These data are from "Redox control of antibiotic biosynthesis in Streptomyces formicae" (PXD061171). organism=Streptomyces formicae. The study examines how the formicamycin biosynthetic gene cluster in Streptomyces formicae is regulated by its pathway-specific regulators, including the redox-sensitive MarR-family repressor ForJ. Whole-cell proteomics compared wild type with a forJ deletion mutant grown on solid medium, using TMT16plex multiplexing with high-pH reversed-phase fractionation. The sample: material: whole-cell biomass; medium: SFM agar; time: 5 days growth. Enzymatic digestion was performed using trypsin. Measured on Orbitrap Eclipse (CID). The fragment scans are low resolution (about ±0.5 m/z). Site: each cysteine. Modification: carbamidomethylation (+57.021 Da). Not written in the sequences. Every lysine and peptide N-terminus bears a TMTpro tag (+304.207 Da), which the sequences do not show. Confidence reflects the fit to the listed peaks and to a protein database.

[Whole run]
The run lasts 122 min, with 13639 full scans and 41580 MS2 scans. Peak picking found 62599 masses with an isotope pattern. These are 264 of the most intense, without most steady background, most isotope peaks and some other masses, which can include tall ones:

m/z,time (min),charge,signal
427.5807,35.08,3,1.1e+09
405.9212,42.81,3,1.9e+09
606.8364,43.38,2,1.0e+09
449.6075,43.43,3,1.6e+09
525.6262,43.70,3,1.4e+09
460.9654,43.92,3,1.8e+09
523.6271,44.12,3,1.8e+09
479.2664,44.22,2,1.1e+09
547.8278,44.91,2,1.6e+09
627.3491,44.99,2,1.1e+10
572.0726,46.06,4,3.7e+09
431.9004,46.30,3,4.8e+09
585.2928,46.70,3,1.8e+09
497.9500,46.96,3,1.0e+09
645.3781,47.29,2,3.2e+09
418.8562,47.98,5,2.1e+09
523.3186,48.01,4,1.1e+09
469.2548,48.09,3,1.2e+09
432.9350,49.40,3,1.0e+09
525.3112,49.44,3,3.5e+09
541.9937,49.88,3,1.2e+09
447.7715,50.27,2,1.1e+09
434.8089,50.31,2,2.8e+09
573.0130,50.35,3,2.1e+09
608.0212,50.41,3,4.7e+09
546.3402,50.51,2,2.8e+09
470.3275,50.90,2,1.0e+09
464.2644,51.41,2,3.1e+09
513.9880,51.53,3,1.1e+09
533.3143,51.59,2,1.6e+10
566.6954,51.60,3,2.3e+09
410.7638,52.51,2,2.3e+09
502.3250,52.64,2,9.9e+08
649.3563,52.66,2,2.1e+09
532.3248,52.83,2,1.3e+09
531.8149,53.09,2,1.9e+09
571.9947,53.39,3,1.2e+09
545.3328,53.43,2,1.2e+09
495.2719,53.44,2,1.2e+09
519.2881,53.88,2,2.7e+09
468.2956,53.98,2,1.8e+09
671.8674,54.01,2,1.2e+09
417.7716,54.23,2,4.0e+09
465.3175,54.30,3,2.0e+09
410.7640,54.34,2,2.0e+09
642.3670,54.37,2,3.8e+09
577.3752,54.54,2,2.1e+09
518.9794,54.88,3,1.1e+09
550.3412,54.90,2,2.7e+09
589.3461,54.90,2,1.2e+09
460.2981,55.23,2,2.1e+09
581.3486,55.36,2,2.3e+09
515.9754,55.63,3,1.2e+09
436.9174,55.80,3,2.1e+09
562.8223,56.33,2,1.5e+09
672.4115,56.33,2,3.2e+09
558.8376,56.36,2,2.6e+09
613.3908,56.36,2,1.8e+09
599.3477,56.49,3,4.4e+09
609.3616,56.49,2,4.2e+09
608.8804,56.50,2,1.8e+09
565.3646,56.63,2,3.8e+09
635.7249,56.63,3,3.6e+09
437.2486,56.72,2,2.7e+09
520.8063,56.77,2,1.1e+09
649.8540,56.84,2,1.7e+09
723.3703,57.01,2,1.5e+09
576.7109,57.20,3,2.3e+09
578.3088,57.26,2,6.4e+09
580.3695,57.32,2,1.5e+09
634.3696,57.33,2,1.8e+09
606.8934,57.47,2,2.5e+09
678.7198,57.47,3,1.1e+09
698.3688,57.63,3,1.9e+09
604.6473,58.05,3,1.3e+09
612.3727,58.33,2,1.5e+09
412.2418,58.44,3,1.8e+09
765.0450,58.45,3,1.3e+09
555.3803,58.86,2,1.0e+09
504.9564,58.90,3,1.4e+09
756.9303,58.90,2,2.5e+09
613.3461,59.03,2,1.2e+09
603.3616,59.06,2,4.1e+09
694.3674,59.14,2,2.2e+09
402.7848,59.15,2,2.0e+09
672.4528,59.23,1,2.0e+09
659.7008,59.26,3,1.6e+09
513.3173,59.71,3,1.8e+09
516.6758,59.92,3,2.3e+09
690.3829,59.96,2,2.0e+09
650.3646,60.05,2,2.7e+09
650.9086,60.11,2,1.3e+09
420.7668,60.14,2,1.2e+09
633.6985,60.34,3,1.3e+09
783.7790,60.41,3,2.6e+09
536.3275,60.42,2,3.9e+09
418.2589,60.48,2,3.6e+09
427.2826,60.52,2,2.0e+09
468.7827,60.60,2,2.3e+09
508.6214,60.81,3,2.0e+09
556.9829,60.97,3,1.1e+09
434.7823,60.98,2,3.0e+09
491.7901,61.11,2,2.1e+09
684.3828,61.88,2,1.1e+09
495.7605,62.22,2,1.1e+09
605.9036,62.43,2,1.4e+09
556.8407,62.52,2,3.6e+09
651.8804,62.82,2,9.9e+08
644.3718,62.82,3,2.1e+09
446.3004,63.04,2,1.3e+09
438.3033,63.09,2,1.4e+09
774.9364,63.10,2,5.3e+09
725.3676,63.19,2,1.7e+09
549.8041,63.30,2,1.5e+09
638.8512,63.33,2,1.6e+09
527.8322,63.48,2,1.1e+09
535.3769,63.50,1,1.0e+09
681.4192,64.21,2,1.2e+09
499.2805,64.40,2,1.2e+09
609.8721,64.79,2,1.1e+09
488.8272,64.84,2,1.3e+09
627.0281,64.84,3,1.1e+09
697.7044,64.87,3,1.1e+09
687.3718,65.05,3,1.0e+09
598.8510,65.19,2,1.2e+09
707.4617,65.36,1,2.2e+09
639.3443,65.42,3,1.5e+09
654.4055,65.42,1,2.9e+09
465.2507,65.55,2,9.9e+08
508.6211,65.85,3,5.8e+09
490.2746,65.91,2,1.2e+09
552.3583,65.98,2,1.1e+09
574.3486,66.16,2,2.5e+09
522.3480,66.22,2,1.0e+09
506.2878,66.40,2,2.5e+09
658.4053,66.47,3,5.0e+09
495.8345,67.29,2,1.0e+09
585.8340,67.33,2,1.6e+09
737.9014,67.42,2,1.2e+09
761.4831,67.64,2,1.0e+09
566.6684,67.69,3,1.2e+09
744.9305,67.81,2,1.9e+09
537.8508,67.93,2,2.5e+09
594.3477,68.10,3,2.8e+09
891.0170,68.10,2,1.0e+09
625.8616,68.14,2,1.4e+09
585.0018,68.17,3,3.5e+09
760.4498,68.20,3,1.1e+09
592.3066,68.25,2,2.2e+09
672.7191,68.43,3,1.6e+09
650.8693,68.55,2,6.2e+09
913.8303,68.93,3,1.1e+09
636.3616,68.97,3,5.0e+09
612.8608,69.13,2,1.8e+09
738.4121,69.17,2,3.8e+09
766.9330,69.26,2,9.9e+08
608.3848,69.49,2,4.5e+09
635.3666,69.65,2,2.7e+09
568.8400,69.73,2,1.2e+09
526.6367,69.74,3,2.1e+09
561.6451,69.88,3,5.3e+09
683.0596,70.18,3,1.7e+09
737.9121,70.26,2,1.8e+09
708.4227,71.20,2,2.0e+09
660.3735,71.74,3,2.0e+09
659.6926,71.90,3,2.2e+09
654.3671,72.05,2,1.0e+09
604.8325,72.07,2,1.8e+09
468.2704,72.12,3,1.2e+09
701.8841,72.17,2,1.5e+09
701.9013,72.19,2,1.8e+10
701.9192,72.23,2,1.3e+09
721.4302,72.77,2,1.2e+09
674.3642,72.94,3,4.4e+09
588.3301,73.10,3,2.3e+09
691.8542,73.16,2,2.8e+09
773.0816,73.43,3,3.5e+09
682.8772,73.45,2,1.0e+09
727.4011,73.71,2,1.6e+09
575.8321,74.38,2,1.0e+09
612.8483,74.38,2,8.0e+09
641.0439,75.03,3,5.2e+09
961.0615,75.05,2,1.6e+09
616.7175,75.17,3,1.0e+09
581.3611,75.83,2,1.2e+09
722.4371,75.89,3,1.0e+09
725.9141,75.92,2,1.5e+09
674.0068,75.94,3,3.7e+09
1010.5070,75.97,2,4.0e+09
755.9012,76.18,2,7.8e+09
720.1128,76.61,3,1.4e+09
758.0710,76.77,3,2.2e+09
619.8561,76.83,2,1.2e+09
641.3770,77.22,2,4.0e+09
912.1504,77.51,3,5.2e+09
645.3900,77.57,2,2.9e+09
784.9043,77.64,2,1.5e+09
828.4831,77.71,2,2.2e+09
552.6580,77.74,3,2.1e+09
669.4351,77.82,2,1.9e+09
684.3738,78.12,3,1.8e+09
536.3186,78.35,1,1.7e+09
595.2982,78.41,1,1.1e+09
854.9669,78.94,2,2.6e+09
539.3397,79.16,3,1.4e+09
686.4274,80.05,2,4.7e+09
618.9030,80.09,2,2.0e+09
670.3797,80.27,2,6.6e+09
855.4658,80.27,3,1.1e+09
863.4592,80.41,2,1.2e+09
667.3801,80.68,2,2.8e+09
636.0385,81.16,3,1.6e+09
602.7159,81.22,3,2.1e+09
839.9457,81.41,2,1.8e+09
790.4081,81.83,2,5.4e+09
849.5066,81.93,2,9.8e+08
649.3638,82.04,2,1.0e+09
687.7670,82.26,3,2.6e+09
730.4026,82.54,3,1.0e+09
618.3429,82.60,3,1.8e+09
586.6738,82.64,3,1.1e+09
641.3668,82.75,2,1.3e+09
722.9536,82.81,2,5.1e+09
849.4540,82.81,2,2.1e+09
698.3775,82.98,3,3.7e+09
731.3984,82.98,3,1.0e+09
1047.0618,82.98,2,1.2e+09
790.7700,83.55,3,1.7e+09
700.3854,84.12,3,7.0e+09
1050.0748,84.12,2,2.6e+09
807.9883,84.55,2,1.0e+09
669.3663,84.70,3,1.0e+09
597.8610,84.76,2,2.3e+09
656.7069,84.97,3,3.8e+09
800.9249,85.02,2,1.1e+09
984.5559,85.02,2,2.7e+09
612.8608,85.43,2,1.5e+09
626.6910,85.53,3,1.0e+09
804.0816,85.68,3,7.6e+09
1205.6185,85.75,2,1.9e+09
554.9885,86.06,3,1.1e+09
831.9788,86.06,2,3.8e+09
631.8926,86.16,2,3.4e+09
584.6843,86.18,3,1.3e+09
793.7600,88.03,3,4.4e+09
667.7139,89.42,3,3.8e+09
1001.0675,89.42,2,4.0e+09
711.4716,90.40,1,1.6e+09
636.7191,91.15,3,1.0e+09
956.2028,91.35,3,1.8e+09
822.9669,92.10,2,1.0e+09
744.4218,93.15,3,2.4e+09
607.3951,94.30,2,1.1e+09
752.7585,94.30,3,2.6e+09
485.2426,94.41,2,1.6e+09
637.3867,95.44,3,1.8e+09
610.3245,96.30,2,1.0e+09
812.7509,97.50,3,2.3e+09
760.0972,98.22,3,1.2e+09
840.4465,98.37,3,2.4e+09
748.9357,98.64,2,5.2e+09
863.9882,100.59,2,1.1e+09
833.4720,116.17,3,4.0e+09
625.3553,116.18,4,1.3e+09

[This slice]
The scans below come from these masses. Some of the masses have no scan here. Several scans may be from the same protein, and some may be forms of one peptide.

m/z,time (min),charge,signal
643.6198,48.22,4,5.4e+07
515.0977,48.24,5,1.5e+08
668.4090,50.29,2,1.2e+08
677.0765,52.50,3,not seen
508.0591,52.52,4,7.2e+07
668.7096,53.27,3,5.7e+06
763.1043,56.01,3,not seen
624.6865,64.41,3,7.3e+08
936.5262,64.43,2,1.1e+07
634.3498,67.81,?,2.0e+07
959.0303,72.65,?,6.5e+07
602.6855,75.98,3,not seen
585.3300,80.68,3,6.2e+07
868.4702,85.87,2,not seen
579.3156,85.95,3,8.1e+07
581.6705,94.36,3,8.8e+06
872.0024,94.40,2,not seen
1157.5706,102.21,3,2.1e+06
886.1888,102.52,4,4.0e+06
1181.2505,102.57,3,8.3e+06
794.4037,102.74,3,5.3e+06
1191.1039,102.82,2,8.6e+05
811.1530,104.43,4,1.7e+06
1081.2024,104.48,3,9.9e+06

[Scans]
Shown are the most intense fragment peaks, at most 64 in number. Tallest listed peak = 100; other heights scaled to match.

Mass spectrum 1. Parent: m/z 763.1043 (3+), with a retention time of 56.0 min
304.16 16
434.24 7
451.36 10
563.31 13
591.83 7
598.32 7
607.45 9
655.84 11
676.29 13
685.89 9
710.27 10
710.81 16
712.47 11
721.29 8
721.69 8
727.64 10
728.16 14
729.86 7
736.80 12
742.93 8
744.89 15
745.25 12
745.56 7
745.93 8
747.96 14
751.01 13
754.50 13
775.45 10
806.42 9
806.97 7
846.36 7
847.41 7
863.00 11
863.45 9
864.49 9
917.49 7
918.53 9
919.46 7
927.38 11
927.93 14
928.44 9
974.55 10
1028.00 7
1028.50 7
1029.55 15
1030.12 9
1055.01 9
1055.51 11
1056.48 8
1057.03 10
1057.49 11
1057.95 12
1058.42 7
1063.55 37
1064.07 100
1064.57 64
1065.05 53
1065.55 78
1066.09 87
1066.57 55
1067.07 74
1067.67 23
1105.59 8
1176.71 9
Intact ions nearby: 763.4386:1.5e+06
Potential peptides: {"EEIVAAGHAQLAADRK": "99%"}
Fragment matches: y15(2+) = 927.93; b12(2+) or y12-H2O(2+) = 747.96; b3 = 676.29; b2 = 563.31; y14(2+) = 863.00; b10(2+) = 655.84; b11(2+) or y11-H2O(2+) = 712.47; y1 = 451.36; b7 = 974.55; b4 = 775.45; y5 = 864.49; y13(2+) = 806.42; y8 = 1176.71; y10(2+) = 685.89; y2 = 607.45; y11(2+) = 721.69; y7 = 1105.59; b6 = 917.49; b1 = 434.24; b9(2+) = 591.83; y5-NH3 = 847.41; b5 = 846.36

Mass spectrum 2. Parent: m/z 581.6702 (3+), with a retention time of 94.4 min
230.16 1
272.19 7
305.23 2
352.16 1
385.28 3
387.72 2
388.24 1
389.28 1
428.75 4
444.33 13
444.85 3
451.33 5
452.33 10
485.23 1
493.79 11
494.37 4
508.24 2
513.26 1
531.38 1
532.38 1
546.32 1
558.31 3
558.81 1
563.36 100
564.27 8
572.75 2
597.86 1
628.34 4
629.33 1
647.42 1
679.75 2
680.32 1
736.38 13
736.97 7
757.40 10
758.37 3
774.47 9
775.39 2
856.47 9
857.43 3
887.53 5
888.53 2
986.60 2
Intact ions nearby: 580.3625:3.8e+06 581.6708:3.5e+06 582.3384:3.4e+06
Potential peptides: {"LLDQIVEDQLPR": "98%"}
Fragment matches: b5(2+) = 444.33; b10(2+) = 736.38; b6(2+) = 493.79; y6 = 757.40; b4 = 774.47; y7 = 856.47; y2 = 272.19; b5 = 887.53; y5 = 628.34; y7(2+) = 428.75; y7+i = 857.43; b7(2+) = 558.31; y3 = 385.28; y6+i = 758.37; b4(2+) = 387.72; b5+i = 888.53; b4+i = 775.39; b6 = 986.60; y5+i = 629.33

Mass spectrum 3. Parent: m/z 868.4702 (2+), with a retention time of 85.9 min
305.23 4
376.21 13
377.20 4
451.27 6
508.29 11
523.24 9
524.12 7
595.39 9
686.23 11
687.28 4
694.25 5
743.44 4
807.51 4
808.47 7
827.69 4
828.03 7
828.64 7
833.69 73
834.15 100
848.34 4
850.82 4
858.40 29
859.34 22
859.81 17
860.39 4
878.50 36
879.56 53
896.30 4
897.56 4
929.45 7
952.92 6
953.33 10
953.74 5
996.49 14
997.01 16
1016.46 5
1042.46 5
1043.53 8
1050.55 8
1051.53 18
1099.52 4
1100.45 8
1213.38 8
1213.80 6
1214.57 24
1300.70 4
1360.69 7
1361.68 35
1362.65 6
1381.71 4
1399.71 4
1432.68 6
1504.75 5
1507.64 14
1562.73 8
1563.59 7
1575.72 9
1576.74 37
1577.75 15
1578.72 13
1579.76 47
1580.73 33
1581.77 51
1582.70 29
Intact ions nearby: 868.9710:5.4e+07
Potential peptides: {"AFYGDALGLSVYR": "99%"}
Fragment matches: y8 = 878.50; b5 = 858.40; b1 = 376.21; b3 = 686.23; b2 = 523.24; y11 = 1213.38; y10 = 1050.55; y12 = 1360.69; b6 = 929.45; b7 = 1042.46; y6 = 694.25; b8 = 1099.52; b4 = 743.44; b3+i = 687.28; b1+i = 377.20; y7 = 807.51

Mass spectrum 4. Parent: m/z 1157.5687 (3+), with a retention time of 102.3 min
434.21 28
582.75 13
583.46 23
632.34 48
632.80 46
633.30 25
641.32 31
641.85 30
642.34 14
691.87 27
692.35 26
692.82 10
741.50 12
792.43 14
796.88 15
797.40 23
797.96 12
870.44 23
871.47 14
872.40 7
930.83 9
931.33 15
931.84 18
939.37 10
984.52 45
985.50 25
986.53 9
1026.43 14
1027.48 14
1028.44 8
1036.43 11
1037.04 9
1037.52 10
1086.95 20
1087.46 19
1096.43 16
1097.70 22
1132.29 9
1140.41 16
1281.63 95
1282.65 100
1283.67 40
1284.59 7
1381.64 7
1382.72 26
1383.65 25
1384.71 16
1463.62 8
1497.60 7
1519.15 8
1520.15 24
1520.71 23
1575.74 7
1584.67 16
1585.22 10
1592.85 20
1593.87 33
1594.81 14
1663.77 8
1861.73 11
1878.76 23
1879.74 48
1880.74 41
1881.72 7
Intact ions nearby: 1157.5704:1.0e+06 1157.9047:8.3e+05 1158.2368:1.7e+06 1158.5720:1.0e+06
Potential peptides: {"EPPLENPTVTPIPGDLCYFSFSGTELGTQ": "90%"}
Fragment matches: b9 = 1281.63; b6 = 984.52; b9(2+) = 641.32; b1 = 434.21; b10(2+) = 691.87; b10 = 1382.72; b6+i = 985.50; b5 = 870.44; y17 = 1878.76; b12 = 1592.85; b15(2+) = 931.84; y10 = 1026.43; b5+i = 871.47; y8 = 792.43; b4 = 741.50; y17-NH3 = 1861.73; y9 = 939.37; b12-NH3 = 1575.74

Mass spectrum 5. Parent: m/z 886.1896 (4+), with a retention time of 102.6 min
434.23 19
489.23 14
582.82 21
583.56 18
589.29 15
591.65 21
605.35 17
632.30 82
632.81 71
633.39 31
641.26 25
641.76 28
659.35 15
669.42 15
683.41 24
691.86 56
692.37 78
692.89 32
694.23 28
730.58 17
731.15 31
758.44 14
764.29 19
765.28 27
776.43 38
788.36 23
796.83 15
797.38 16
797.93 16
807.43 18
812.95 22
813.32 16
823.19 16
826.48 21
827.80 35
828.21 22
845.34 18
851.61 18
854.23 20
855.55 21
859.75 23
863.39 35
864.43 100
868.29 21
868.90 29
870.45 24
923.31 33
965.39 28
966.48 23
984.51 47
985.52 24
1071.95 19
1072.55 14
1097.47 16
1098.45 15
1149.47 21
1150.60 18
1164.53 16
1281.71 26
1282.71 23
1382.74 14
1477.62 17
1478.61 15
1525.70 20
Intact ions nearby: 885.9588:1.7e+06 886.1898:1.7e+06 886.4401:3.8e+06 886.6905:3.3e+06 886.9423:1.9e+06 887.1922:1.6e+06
Relative to scan 4, the neutral mass is about 71.05 Da heavier. The peaks in common include scan 4's b1, b5, b6, b9, b10 and b10(2+). Moved by the same mass: that scan's y8 to 863.39 (y9 here), y10 to 1097.47 (y11 here).
Potential peptides: {"EPPLENPTVTPIPGDLCYFSFSGTELGTQA": "90%"}
Fragment matches: b10(2+) = 691.86; b6 = 984.51; y8 = 776.43; y9 = 863.39; b9 = 1281.71; b5 = 870.45; b6+i = 985.52; b9+i = 1282.71; b1 = 434.23; y9-H2O = 845.34; y11 = 1097.47; b8-H2O = 1164.53; b10 = 1382.74; y5 = 489.23

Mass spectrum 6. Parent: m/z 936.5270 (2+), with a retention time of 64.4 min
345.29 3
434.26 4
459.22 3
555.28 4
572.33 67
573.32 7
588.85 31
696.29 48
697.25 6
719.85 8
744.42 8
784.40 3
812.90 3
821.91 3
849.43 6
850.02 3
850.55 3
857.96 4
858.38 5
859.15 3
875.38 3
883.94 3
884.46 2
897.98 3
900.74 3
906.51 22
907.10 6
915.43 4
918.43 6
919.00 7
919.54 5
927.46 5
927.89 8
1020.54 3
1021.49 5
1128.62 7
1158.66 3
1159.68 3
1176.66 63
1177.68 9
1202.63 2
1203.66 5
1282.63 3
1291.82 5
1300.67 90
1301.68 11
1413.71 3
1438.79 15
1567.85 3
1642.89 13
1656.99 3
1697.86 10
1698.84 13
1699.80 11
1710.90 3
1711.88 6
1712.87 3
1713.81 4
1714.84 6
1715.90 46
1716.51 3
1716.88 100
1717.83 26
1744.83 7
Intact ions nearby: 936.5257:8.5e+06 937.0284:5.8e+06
Potential peptides: {"EFDKGDLNGLR": "99%"}
Fragment matches: b6 = 1300.67; y5 = 572.33; y8 = 1176.66; b3 = 696.29; y8(2+) = 588.85; y10 = 1438.79; b10+i = 1698.84; b6+i = 1301.68; b10 = 1697.86; y8+i = 1177.68; y10(2+) = 719.85; y7 = 744.42; y5+i = 573.32; b4 = 1128.62; b3+i = 697.25; precursor-H2O(2+) = 927.46; y9 = 1291.82; b1 = 434.26; y5-NH3 = 555.28; b6-H2O = 1282.63; y3 = 345.29; b7 = 1413.71; y8-NH3 = 1159.68; b9-NH3 = 1567.85; y4 = 459.22; y8-H2O = 1158.66

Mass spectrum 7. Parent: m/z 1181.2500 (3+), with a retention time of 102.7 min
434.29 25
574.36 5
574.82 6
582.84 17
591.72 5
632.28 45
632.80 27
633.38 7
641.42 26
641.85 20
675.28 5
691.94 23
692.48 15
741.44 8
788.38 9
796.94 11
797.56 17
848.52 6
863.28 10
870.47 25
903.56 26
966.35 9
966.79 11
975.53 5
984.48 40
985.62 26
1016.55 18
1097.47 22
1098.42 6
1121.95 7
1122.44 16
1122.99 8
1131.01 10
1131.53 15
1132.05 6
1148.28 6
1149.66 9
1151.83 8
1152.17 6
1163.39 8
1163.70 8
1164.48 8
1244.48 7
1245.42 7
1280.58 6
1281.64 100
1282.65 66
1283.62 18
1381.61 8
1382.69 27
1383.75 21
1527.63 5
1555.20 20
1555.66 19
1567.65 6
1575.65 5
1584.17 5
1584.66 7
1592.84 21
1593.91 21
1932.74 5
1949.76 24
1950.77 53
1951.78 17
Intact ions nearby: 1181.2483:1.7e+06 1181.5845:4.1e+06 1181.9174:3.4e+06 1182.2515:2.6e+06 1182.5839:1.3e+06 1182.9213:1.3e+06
The same neutral mass as scan 5, in a different charge state and at about the same time. The peaks in common include that scan's b1, b5, b6, b9, b10, b10(2+), y9 and y11.
Potential peptides: {"EPPLENPTVTPIPGDLCYFSFSGTELGTQA": "90%"}
Fragment matches: b9 = 1281.64; b9+i = 1282.65; b6 = 984.48; b10 = 1382.69; b6+i = 985.62; b9(2+) = 641.42; b1 = 434.29; b5 = 870.47; y18 = 1949.76; b10(2+) = 691.94; y11 = 1097.47; b12 = 1592.84; b12+i = 1593.91; b12(2+) = 796.94; y9 = 863.28; b18(2+) = 1149.66; b8-H2O = 1164.48; b4 = 741.44; y12 = 1244.48; y21-H2O(2+) = 1121.95; y12+i = 1245.42; y11+i = 1098.42; y14 = 1567.65; y18-NH3 = 1932.74

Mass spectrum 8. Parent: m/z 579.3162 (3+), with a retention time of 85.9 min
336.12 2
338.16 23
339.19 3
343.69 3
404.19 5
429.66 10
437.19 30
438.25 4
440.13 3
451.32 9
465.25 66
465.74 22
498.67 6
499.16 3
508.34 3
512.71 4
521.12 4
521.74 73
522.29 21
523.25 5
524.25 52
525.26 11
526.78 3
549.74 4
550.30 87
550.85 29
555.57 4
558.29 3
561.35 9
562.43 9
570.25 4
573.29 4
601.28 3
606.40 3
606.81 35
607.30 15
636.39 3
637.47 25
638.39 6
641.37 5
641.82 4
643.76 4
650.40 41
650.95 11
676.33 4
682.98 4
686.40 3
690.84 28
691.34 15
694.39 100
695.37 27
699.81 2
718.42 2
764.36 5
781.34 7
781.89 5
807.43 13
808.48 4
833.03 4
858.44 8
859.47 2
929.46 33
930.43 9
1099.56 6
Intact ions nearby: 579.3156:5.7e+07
Same neutral mass as scan 3, at another charge and at about the same time. Shared peaks include that scan's b3, b5, b6, b8, y6 and y7.
Potential peptides: {"AFYGDALGLSVYR": "99%"}
Fragment matches: y6 = 694.39; b8(2+) = 550.30; b7(2+) = 521.74; b6(2+) = 465.25; y4 = 524.25; b10(2+) = 650.40; b9(2+) = 606.81; b6 = 929.46; y3 = 437.19; b11-H2O(2+) = 690.84; y6+i = 695.37; y5 = 637.47; y2 = 338.16; y7 = 807.43; y4+i = 525.26; b5(2+) = 429.66; b6+i = 930.43; b5 = 858.44; b8 = 1099.56; y5+i = 638.39; b10-H2O(2+) = 641.37; y7(2+) = 404.19; y3+i = 438.25; y6-H2O = 676.33; y7+i = 808.48; b3 = 686.40; b5+i = 859.47

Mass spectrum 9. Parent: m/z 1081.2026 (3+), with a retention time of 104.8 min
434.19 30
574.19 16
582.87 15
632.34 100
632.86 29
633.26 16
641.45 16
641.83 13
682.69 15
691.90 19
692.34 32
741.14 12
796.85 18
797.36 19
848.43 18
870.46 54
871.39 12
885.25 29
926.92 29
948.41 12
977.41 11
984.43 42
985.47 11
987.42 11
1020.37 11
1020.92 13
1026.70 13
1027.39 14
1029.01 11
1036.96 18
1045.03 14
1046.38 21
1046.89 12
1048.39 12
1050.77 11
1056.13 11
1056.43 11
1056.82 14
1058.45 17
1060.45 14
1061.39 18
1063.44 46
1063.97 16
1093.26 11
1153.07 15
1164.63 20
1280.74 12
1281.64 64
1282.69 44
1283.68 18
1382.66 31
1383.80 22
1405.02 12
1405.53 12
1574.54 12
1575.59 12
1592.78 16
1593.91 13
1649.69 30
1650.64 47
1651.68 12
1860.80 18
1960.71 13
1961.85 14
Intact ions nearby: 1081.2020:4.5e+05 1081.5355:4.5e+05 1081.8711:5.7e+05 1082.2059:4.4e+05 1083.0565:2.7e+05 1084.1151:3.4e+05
Relative to scan 4, the neutral mass is about 229.10 Da lighter. The peaks in common include that scan's b1, b5, b6, b9, b9(2+), b10 and b12. Shifted by that mass: that scan's y10 to 797.36 (y8 here), y17 to 1649.69 (y15 here).
Potential peptides: {"EPPLENPTVTPIPGDLCYFSFSGTELG": "90%"}
Fragment matches: b9 = 1281.64; b5 = 870.46; b7-H2O = 1063.44; b9+i = 1282.69; b6 = 984.43; b10(2+) or y7-H2O = 692.34; b10 = 1382.66; b1 = 434.19; y15 = 1649.69; b8-H2O = 1164.63; y8 = 797.36; b12(2+) = 796.85; b12 = 1592.78; b9(2+) = 641.45; y18+i = 1961.85; b12+i = 1593.91; y18 = 1960.71; b5+i = 871.39; b6+i = 985.47

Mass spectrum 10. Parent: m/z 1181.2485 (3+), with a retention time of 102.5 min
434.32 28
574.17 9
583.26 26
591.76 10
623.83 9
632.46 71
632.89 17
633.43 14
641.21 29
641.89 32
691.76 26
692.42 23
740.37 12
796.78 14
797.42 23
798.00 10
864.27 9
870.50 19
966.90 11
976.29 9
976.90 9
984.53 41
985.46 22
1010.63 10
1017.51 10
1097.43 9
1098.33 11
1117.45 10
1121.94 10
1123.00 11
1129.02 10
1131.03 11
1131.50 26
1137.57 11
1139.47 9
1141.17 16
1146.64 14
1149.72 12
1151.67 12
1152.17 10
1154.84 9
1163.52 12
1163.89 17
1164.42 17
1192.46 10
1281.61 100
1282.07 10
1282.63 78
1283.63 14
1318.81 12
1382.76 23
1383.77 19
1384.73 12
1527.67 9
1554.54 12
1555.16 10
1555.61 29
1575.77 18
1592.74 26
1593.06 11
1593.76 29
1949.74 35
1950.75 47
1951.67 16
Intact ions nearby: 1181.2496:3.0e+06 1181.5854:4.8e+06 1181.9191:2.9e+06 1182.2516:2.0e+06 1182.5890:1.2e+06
The same precursor as scan 7 and at about the same time. Shared peaks include scan 7's b5, b6, b9, b10, b12, b18(2+), y11 and y18.
Potential peptides: {"EPPLENPTVTPIPGDLCYFSFSGTELGTQA": "90%"}
Fragment matches: b9 = 1281.61; y18+i = 1950.75; b6 = 984.53; y18 = 1949.74; b1 = 434.32; b12 = 1592.74; b10 = 1382.76; b6+i = 985.46; b5 = 870.50; b12-NH3 = 1575.77; b18(2+) = 1149.72; y10 = 1010.63; y11 = 1097.43; b25(2+) = 1527.67

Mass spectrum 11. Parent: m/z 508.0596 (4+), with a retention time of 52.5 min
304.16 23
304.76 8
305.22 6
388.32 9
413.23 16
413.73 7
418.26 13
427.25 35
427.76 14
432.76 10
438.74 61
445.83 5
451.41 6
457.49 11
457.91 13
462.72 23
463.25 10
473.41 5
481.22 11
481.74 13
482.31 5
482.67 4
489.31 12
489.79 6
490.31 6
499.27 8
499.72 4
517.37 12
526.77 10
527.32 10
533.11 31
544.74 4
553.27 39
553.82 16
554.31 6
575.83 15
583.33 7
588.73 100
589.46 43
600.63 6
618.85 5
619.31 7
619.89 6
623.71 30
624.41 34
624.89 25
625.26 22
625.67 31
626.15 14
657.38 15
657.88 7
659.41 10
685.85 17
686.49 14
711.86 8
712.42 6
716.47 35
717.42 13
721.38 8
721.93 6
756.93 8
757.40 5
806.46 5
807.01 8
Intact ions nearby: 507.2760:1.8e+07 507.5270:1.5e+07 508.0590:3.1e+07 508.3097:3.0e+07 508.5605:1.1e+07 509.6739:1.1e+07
Relative to scan 1, the neutral mass is about 258.08 Da lighter. Recurring here: that scan's y1, y10(2+), y11(2+) and y13(2+). Shifted by that mass, divided by the ion's charge: scan 1's b3 to 418.26 (b1 here), b4 to 517.37 (b2 here), b6 to 659.41 (b4 here), b7 to 716.47 (b5 here), b9(2+) to 462.72 (b7(2+) here).
Potential peptides: {"IVAAGHAQLAADRK": "99%"}
Fragment matches: y8(2+) = 588.73; y9(3+) = 438.74; y7(2+) = 553.27; b6(2+) = 427.25; b5 = 716.47; b7(2+) = 462.72; y10(2+) = 685.85; y9(2+) = 657.38; y10(3+) = 457.91; b1 = 418.26; b5+i = 717.42; b2 = 517.37; a2 or y6(2+) = 489.31; b8(2+) = 526.77; b4 = 659.41; b12(2+) = 711.86; y11(2+) = 721.38; y12(2+) = 756.93; b9(2+) = 583.33; y1 = 451.41; b10(2+) = 618.85; y13(2+) = 806.46

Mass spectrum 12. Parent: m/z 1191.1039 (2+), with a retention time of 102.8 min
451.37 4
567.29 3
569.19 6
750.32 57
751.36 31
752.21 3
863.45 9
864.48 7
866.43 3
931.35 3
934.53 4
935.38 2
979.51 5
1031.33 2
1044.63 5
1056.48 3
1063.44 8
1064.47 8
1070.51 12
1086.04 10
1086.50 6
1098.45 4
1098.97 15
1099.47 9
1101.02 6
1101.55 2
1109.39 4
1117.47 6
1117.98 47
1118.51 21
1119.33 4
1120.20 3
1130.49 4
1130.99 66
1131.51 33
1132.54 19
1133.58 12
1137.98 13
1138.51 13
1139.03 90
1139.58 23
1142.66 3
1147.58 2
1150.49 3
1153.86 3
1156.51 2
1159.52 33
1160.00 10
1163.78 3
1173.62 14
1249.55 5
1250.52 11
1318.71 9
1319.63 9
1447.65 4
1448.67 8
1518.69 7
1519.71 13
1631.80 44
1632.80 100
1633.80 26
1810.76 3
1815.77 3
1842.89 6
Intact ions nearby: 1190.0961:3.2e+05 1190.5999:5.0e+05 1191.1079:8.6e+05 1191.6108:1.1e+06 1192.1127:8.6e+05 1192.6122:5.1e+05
Potential peptides: {"APVTCEAVWEALPLGSDVY": "85%"}
Fragment matches: y7 = 750.32; b12 = 1631.80; y7+i = 751.36; y8 = 863.45; b9 = 1318.71; y10 = 1063.44; b11 = 1518.69; y11 = 1249.55; b10 = 1447.65

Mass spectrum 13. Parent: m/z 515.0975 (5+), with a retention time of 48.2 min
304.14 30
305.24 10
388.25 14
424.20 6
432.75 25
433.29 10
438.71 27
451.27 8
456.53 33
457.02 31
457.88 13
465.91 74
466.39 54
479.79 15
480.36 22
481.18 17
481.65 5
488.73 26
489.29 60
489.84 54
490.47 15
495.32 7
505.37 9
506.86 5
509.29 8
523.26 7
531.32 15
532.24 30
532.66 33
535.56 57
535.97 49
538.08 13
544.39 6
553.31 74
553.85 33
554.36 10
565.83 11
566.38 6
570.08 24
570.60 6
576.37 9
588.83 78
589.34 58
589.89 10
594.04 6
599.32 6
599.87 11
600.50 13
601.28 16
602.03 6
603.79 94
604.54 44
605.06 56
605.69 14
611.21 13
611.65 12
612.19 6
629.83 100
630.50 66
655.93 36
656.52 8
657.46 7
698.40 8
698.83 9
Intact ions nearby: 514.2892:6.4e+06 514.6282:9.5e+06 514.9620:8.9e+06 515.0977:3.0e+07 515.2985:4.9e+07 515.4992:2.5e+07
Potential peptides: {"QREEIVAAGHAQLAADRK": "99%"}
Fragment matches: b9(2+) = 629.83; b2 = 589.34; b7(2+) = 565.83; y1 = 451.27; b10(2+) = 698.40

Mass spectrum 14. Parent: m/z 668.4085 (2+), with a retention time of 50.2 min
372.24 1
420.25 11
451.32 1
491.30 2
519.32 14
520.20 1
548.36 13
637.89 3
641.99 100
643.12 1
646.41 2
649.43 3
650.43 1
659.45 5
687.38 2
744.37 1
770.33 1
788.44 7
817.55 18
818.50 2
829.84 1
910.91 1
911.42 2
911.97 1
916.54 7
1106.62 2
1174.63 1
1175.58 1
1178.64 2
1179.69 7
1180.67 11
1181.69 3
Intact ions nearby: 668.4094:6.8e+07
Potential peptides: {"DVPATPK": "99%"}
Fragment matches: y5 = 817.55; b2 = 519.32; y2 = 548.36; b1 = 420.25; y6 = 916.54; b5 = 788.44; y3 = 649.43; y5+i = 818.50; b4 = 687.38; y3+i = 650.43; y1 = 451.32; b2+i = 520.20

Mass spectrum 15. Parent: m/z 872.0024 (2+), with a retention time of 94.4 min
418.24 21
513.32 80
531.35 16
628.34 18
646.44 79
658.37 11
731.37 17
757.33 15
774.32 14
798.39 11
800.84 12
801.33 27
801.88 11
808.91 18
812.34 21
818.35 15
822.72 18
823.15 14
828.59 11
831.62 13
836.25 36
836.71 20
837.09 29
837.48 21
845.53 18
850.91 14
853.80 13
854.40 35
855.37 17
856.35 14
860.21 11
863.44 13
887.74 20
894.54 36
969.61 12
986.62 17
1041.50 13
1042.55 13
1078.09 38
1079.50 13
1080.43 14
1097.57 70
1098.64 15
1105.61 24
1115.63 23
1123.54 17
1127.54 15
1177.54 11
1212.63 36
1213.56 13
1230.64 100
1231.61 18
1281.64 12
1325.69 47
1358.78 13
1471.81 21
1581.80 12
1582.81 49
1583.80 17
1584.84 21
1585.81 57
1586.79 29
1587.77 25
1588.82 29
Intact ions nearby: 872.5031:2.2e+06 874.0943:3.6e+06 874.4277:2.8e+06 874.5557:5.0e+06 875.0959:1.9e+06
Same neutral mass as scan 2, in a different charge state and at about the same time. The peaks in common include scan 2's b4, b6 and y6.
Potential peptides: {"LLDQIVEDQLPR": "99%"}
Fragment matches: b8 = 1230.64; y4 = 513.32; b3 = 646.44; y9 = 1097.57; y11 = 1325.69; y10 = 1212.63; b7 = 1115.63; b10 = 1471.81; b1 = 418.24; b8+i = 1231.61; y5 or b3-H2O = 628.34; b6 = 986.62; b2 = 531.35; y6 = 757.33; b4 = 774.32; y10+i = 1213.56; b9 = 1358.78; y8 or b6-NH3 = 969.61

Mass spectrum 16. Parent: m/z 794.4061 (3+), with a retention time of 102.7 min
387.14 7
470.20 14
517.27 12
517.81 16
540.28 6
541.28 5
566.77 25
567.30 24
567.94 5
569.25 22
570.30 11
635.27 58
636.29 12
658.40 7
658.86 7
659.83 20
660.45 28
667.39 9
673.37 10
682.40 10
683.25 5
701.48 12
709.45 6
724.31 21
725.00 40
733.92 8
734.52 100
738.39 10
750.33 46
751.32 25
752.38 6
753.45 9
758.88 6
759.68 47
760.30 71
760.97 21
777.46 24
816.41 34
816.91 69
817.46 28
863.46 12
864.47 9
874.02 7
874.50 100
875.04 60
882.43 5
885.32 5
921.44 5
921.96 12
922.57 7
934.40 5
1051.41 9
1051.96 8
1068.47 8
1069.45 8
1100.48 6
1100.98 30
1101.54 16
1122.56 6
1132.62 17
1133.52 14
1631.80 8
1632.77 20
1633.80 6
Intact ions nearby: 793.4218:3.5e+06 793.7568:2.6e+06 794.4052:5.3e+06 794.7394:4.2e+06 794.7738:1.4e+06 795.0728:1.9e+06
Same neutral mass as scan 12, at another charge and at about the same time. The peaks in common include scan 12's b12, y7 and y8.
Potential peptides: {"APVTCEAVWEALPLGSDVY": "90%"}
Fragment matches: b11(2+) = 760.30; b12(2+) = 816.91; y6-H2O = 635.27; y7 = 750.33; b18(2+) = 1100.98; y7+i = 751.32; b8(2+) = 566.77; b10(2+) = 724.31; b9(2+) = 659.83; b8 = 1132.62; b8+i = 1133.52; y6-H2O+i = 636.29; y8 = 863.46; b14(2+) = 921.96; b4 = 673.37; b17(2+) = 1051.41; b12 = 1631.80; y5 = 540.28; y9 = 934.40

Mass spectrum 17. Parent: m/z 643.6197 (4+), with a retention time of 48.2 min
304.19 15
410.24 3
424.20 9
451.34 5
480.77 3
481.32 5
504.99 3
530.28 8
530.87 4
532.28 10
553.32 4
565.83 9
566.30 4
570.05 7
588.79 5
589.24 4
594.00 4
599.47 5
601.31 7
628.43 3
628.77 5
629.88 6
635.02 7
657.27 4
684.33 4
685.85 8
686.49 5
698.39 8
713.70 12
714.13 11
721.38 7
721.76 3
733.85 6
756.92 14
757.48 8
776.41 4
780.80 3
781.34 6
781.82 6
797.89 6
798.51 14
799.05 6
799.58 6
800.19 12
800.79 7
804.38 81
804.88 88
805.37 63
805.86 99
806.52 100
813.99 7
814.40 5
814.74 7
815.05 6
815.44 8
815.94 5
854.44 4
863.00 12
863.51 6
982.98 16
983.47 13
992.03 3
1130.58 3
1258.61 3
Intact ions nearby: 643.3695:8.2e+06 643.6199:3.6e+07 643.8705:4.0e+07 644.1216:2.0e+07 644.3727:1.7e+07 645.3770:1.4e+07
The same neutral mass as scan 13, in a different charge state and at about the same time. The peaks in common include scan 13's b7(2+), b9(2+), b10(2+) and y1.
Potential peptides: {"QREEIVAAGHAQLAADRK": "99%"}
Fragment matches: y13(2+) = 806.52; b16(2+) = 982.98; y2(2+) = 304.19; y12(2+) = 756.92; y14(2+) = 863.00; y17(3+) = 713.70; b7(2+) = 565.83; b4(2+) = 424.20; b10(2+) = 698.39; y10(2+) = 685.85; b6(2+) = 530.28; y11(2+) = 721.38; b9(2+) = 629.88; y1 = 451.34; y4-NH3 = 776.41; b9 = 1258.61; y16(2+) = 992.03; b7 = 1130.58

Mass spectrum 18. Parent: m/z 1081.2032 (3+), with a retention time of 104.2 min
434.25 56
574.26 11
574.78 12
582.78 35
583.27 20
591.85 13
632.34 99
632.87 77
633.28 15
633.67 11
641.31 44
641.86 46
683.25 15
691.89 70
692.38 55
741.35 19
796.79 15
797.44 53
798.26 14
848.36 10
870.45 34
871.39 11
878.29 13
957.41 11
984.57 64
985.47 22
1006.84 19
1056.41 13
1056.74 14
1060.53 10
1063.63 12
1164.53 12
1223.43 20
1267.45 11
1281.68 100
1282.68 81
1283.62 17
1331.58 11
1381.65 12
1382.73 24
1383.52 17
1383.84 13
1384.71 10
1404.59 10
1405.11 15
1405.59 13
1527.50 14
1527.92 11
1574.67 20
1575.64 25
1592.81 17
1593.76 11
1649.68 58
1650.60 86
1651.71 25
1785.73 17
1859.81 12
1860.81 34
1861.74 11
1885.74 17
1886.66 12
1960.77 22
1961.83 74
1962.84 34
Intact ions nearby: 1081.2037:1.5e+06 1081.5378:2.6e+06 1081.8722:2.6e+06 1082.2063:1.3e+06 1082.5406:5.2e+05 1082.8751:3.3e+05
Same precursor as scan 9. Recurring here: scan 9's b6, b9, b9(2+), b10, b12, y8, y15 and y18.
Potential peptides: {"EPPLENPTVTPIPGDLCYFSFSGTELG": "90%"}
Fragment matches: b9 = 1281.68; b9+i = 1282.68; b10(2+) = 691.89; b6 = 984.57; y15 = 1649.68; b1 = 434.25; y8 = 797.44; b9(2+) = 641.31; b5 = 870.45; b10 = 1382.73; y18 = 1960.77; b6+i = 985.47; b19(2+) = 1223.43; b4 = 741.35; b12 = 1592.81; y8+i = 798.26; b25(2+) = 1527.50; b8(2+) = 591.85; y17 = 1859.81; b7-H2O = 1063.63; b8-H2O = 1164.53; b12+i = 1593.76; y11 = 1267.45; b5+i = 871.39

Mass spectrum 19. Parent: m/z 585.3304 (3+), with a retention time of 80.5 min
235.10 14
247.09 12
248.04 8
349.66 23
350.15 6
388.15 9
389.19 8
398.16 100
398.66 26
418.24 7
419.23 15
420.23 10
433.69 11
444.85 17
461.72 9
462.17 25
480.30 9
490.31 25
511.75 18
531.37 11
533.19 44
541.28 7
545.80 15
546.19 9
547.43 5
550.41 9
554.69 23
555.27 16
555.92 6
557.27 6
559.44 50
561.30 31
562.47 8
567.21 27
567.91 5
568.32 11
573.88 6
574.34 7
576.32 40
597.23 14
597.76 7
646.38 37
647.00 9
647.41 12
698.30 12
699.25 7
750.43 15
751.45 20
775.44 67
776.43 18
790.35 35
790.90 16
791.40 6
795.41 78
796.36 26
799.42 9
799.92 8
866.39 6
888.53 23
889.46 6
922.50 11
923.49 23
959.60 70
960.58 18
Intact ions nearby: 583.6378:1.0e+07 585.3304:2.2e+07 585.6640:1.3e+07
Potential peptides: {"LLDELAPHVTADR": "99%"}
Fragment matches: y7(2+) = 398.16; y7 = 795.41; b6 = 959.60; b4 = 775.44; b3 = 646.38; b12(2+) = 790.35; y5 = 561.30; y7+i = 796.36; y4 = 462.17; y9(2+) = 490.31; y10(2+) = 554.69; y6(2+) = 349.66; b5 = 888.53; b4+i = 776.43; b6+i = 960.58; b8(2+) = 597.23; y6 = 698.30; y8(2+) = 433.69; b2 = 531.37; b9(2+) = 647.00; b6(2+) = 480.30; y5+i = 562.47; b1 = 418.24; b5+i = 889.46; y8 = 866.39

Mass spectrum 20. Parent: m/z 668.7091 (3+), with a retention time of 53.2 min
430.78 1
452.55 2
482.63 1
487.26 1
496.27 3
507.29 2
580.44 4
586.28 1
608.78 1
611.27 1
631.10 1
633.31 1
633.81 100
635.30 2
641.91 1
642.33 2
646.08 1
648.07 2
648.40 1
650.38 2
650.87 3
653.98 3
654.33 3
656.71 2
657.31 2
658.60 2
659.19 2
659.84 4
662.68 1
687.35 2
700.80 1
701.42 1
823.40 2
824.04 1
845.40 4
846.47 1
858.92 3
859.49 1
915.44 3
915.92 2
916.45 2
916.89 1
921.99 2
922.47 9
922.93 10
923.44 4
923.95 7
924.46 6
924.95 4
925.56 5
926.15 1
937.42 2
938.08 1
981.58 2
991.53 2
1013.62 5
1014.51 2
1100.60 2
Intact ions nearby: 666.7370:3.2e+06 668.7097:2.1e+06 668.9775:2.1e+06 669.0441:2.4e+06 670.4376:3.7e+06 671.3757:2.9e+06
Potential peptides: {"RENVTSPAGTTINAIR": "99%"}
Fragment matches: y10 = 1013.62; b8(2+) = 580.44; y8 = 845.40; b14(2+) = 858.92; b6(2+) = 496.27; b15(2+) = 915.44; y10+i = 1014.51; y10(2+) = 507.29; y8+i = 846.47

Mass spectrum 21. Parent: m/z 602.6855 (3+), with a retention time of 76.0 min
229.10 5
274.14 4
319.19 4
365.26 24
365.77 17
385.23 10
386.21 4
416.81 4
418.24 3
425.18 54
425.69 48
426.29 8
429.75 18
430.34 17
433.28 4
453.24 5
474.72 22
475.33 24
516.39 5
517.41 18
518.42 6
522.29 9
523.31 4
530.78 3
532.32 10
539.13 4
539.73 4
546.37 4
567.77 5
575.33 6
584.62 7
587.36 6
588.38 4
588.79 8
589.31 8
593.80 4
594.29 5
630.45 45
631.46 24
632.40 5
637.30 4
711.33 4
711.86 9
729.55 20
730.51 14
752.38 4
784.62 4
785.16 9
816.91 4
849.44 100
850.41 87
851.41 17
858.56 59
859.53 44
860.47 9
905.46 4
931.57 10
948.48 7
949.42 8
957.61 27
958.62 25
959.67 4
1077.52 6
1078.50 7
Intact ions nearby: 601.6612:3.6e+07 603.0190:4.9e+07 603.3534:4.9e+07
Potential peptides: {"IVLVEVPDDHPIR": "99%"}
Fragment matches: y7 = 849.44; b5 = 858.56; y7(2+) = 425.18; b3 = 630.45; b6 = 957.61; b4(2+) = 365.26; b3+i = 631.46; y8(2+) = 474.72; b4 = 729.55; b2 = 517.41; b5(2+) = 429.75; y3 = 385.23; y4 = 522.29; b10(2+) = 711.86; y10(2+) = 588.79; y8 = 948.48; y9 = 1077.52; b2+i = 518.42; y6 = 752.38; y5(2+) = 319.19; y5 = 637.30; y4+i = 523.31; b1 = 418.24

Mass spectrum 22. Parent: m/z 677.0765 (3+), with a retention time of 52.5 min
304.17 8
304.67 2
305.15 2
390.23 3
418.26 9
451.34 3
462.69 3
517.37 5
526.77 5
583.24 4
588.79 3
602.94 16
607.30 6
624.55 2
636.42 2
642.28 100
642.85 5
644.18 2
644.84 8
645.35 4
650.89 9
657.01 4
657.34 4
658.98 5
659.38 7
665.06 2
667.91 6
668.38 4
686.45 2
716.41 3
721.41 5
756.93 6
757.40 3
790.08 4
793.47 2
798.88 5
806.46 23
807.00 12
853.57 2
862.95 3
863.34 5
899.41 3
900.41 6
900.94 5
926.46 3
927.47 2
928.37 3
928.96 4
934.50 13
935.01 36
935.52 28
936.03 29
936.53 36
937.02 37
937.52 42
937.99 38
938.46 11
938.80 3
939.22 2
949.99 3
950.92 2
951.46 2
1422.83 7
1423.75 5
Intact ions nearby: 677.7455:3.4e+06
The same neutral mass as scan 11, in a different charge state and at about the same time. Shared peaks include scan 11's b8(2+), b9(2+), y1, y8(2+), y9(2+), y11(2+), y12(2+) and y13(2+).
Potential peptides: {"IVAAGHAQLAADRK": "90%"}
Fragment matches: y13(2+) = 806.46; b1 = 418.26; y2(2+) = 304.17; b4 = 659.38; b12 = 1422.83; y2 = 607.30; y12(2+) = 756.93; y11(2+) = 721.41; b2 = 517.37; b8(2+) = 526.77; y9(2+) = 657.34; b9(2+) = 583.24; b13(2+) = 790.08; y8(2+) = 588.79; a1 = 390.23; y1 = 451.34; b7(2+) = 462.69; b5 = 716.41; b6 = 853.57; y4 = 793.47

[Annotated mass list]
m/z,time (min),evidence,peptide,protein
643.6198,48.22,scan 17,QREEIVAAGHAQLAADRK,atpF
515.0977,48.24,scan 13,QREEIVAAGHAQLAADRK,atpF
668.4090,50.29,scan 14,DVPATPK,MucB/RseB N-terminal domain-containing protein (A0A291QE18)
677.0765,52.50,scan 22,IVAAGHAQLAADRK,atpF
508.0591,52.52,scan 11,IVAAGHAQLAADRK,atpF
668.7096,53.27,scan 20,RENVTSPAGTTINAIR,proC
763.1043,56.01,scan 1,EEIVAAGHAQLAADRK,atpF
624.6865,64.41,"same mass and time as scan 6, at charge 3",EFDKGDLNGLR,MucB/RseB N-terminal domain-containing protein (A0A291QE18)
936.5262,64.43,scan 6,EFDKGDLNGLR,MucB/RseB N-terminal domain-containing protein (A0A291QE18)
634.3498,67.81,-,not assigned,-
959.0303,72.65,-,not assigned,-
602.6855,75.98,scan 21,IVLVEVPDDHPIR,Lactoylglutathione lyase-related lyase (A0A291Q3A7)
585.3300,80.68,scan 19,LLDELAPHVTADR,proC
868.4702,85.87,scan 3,AFYGDALGLSVYR,Lactoylglutathione lyase-related lyase (A0A291Q3A7)
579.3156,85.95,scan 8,AFYGDALGLSVYR,Lactoylglutathione lyase-related lyase (A0A291Q3A7)
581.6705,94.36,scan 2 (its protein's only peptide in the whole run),LLDQIVEDQLPR,Lysophospholipase L1-related esterase (A0A291QL41) (rests on one peptide)
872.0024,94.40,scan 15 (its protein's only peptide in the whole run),LLDQIVEDQLPR,Lysophospholipase L1-related esterase (A0A291QL41) (rests on one peptide)
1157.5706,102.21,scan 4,EPPLENPTVTPIPGDLCYFSFSGTELGTQ,DUF3830 domain-containing protein (A0A291Q8F8)
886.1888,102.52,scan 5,EPPLENPTVTPIPGDLCYFSFSGTELGTQA,DUF3830 domain-containing protein (A0A291Q8F8)
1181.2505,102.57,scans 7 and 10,EPPLENPTVTPIPGDLCYFSFSGTELGTQA,DUF3830 domain-containing protein (A0A291Q8F8)
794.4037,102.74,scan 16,APVTCEAVWEALPLGSDVY,DUF3830 domain-containing protein (A0A291Q8F8)
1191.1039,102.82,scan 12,APVTCEAVWEALPLGSDVY,DUF3830 domain-containing protein (A0A291Q8F8)
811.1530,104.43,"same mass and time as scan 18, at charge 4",EPPLENPTVTPIPGDLCYFSFSGTELG,DUF3830 domain-containing protein (A0A291Q8F8)
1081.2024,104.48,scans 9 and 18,EPPLENPTVTPIPGDLCYFSFSGTELG,DUF3830 domain-containing protein (A0A291Q8F8)

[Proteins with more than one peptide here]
- Scans 1, 11, 13, 17 and 22: 3 peptides of ATP synthase subunit b (atpF, A0A291QGD3). These scans cover residues 114-131 of its 182 residues.
- Scans 3, 8 and 21: 2 peptides of Lactoylglutathione lyase-related lyase (KY5_0936, A0A291Q3A7). These scans cover residues 21-33 and 113-125 of its 130 residues.
- Scans 4, 5, 7, 9, 10, 12, 16 and 18: 4 peptides of DUF3830 domain-containing protein (KY5_2971c, A0A291Q8F8). These scans cover residues 26-44 and 64-93 of its 166 residues.
- Scans 6 and 14: 2 peptides of MucB/RseB N-terminal domain-containing protein (KY5_4729, A0A291QE18). These scans cover residues 197-203 and 324-334 of its 418 residues.
- Scans 19 and 20: 2 peptides of Pyrroline-5-carboxylate reductase (proC, A0A291QCV9). These scans cover residues 81-93 and 228-243 of its 274 residues.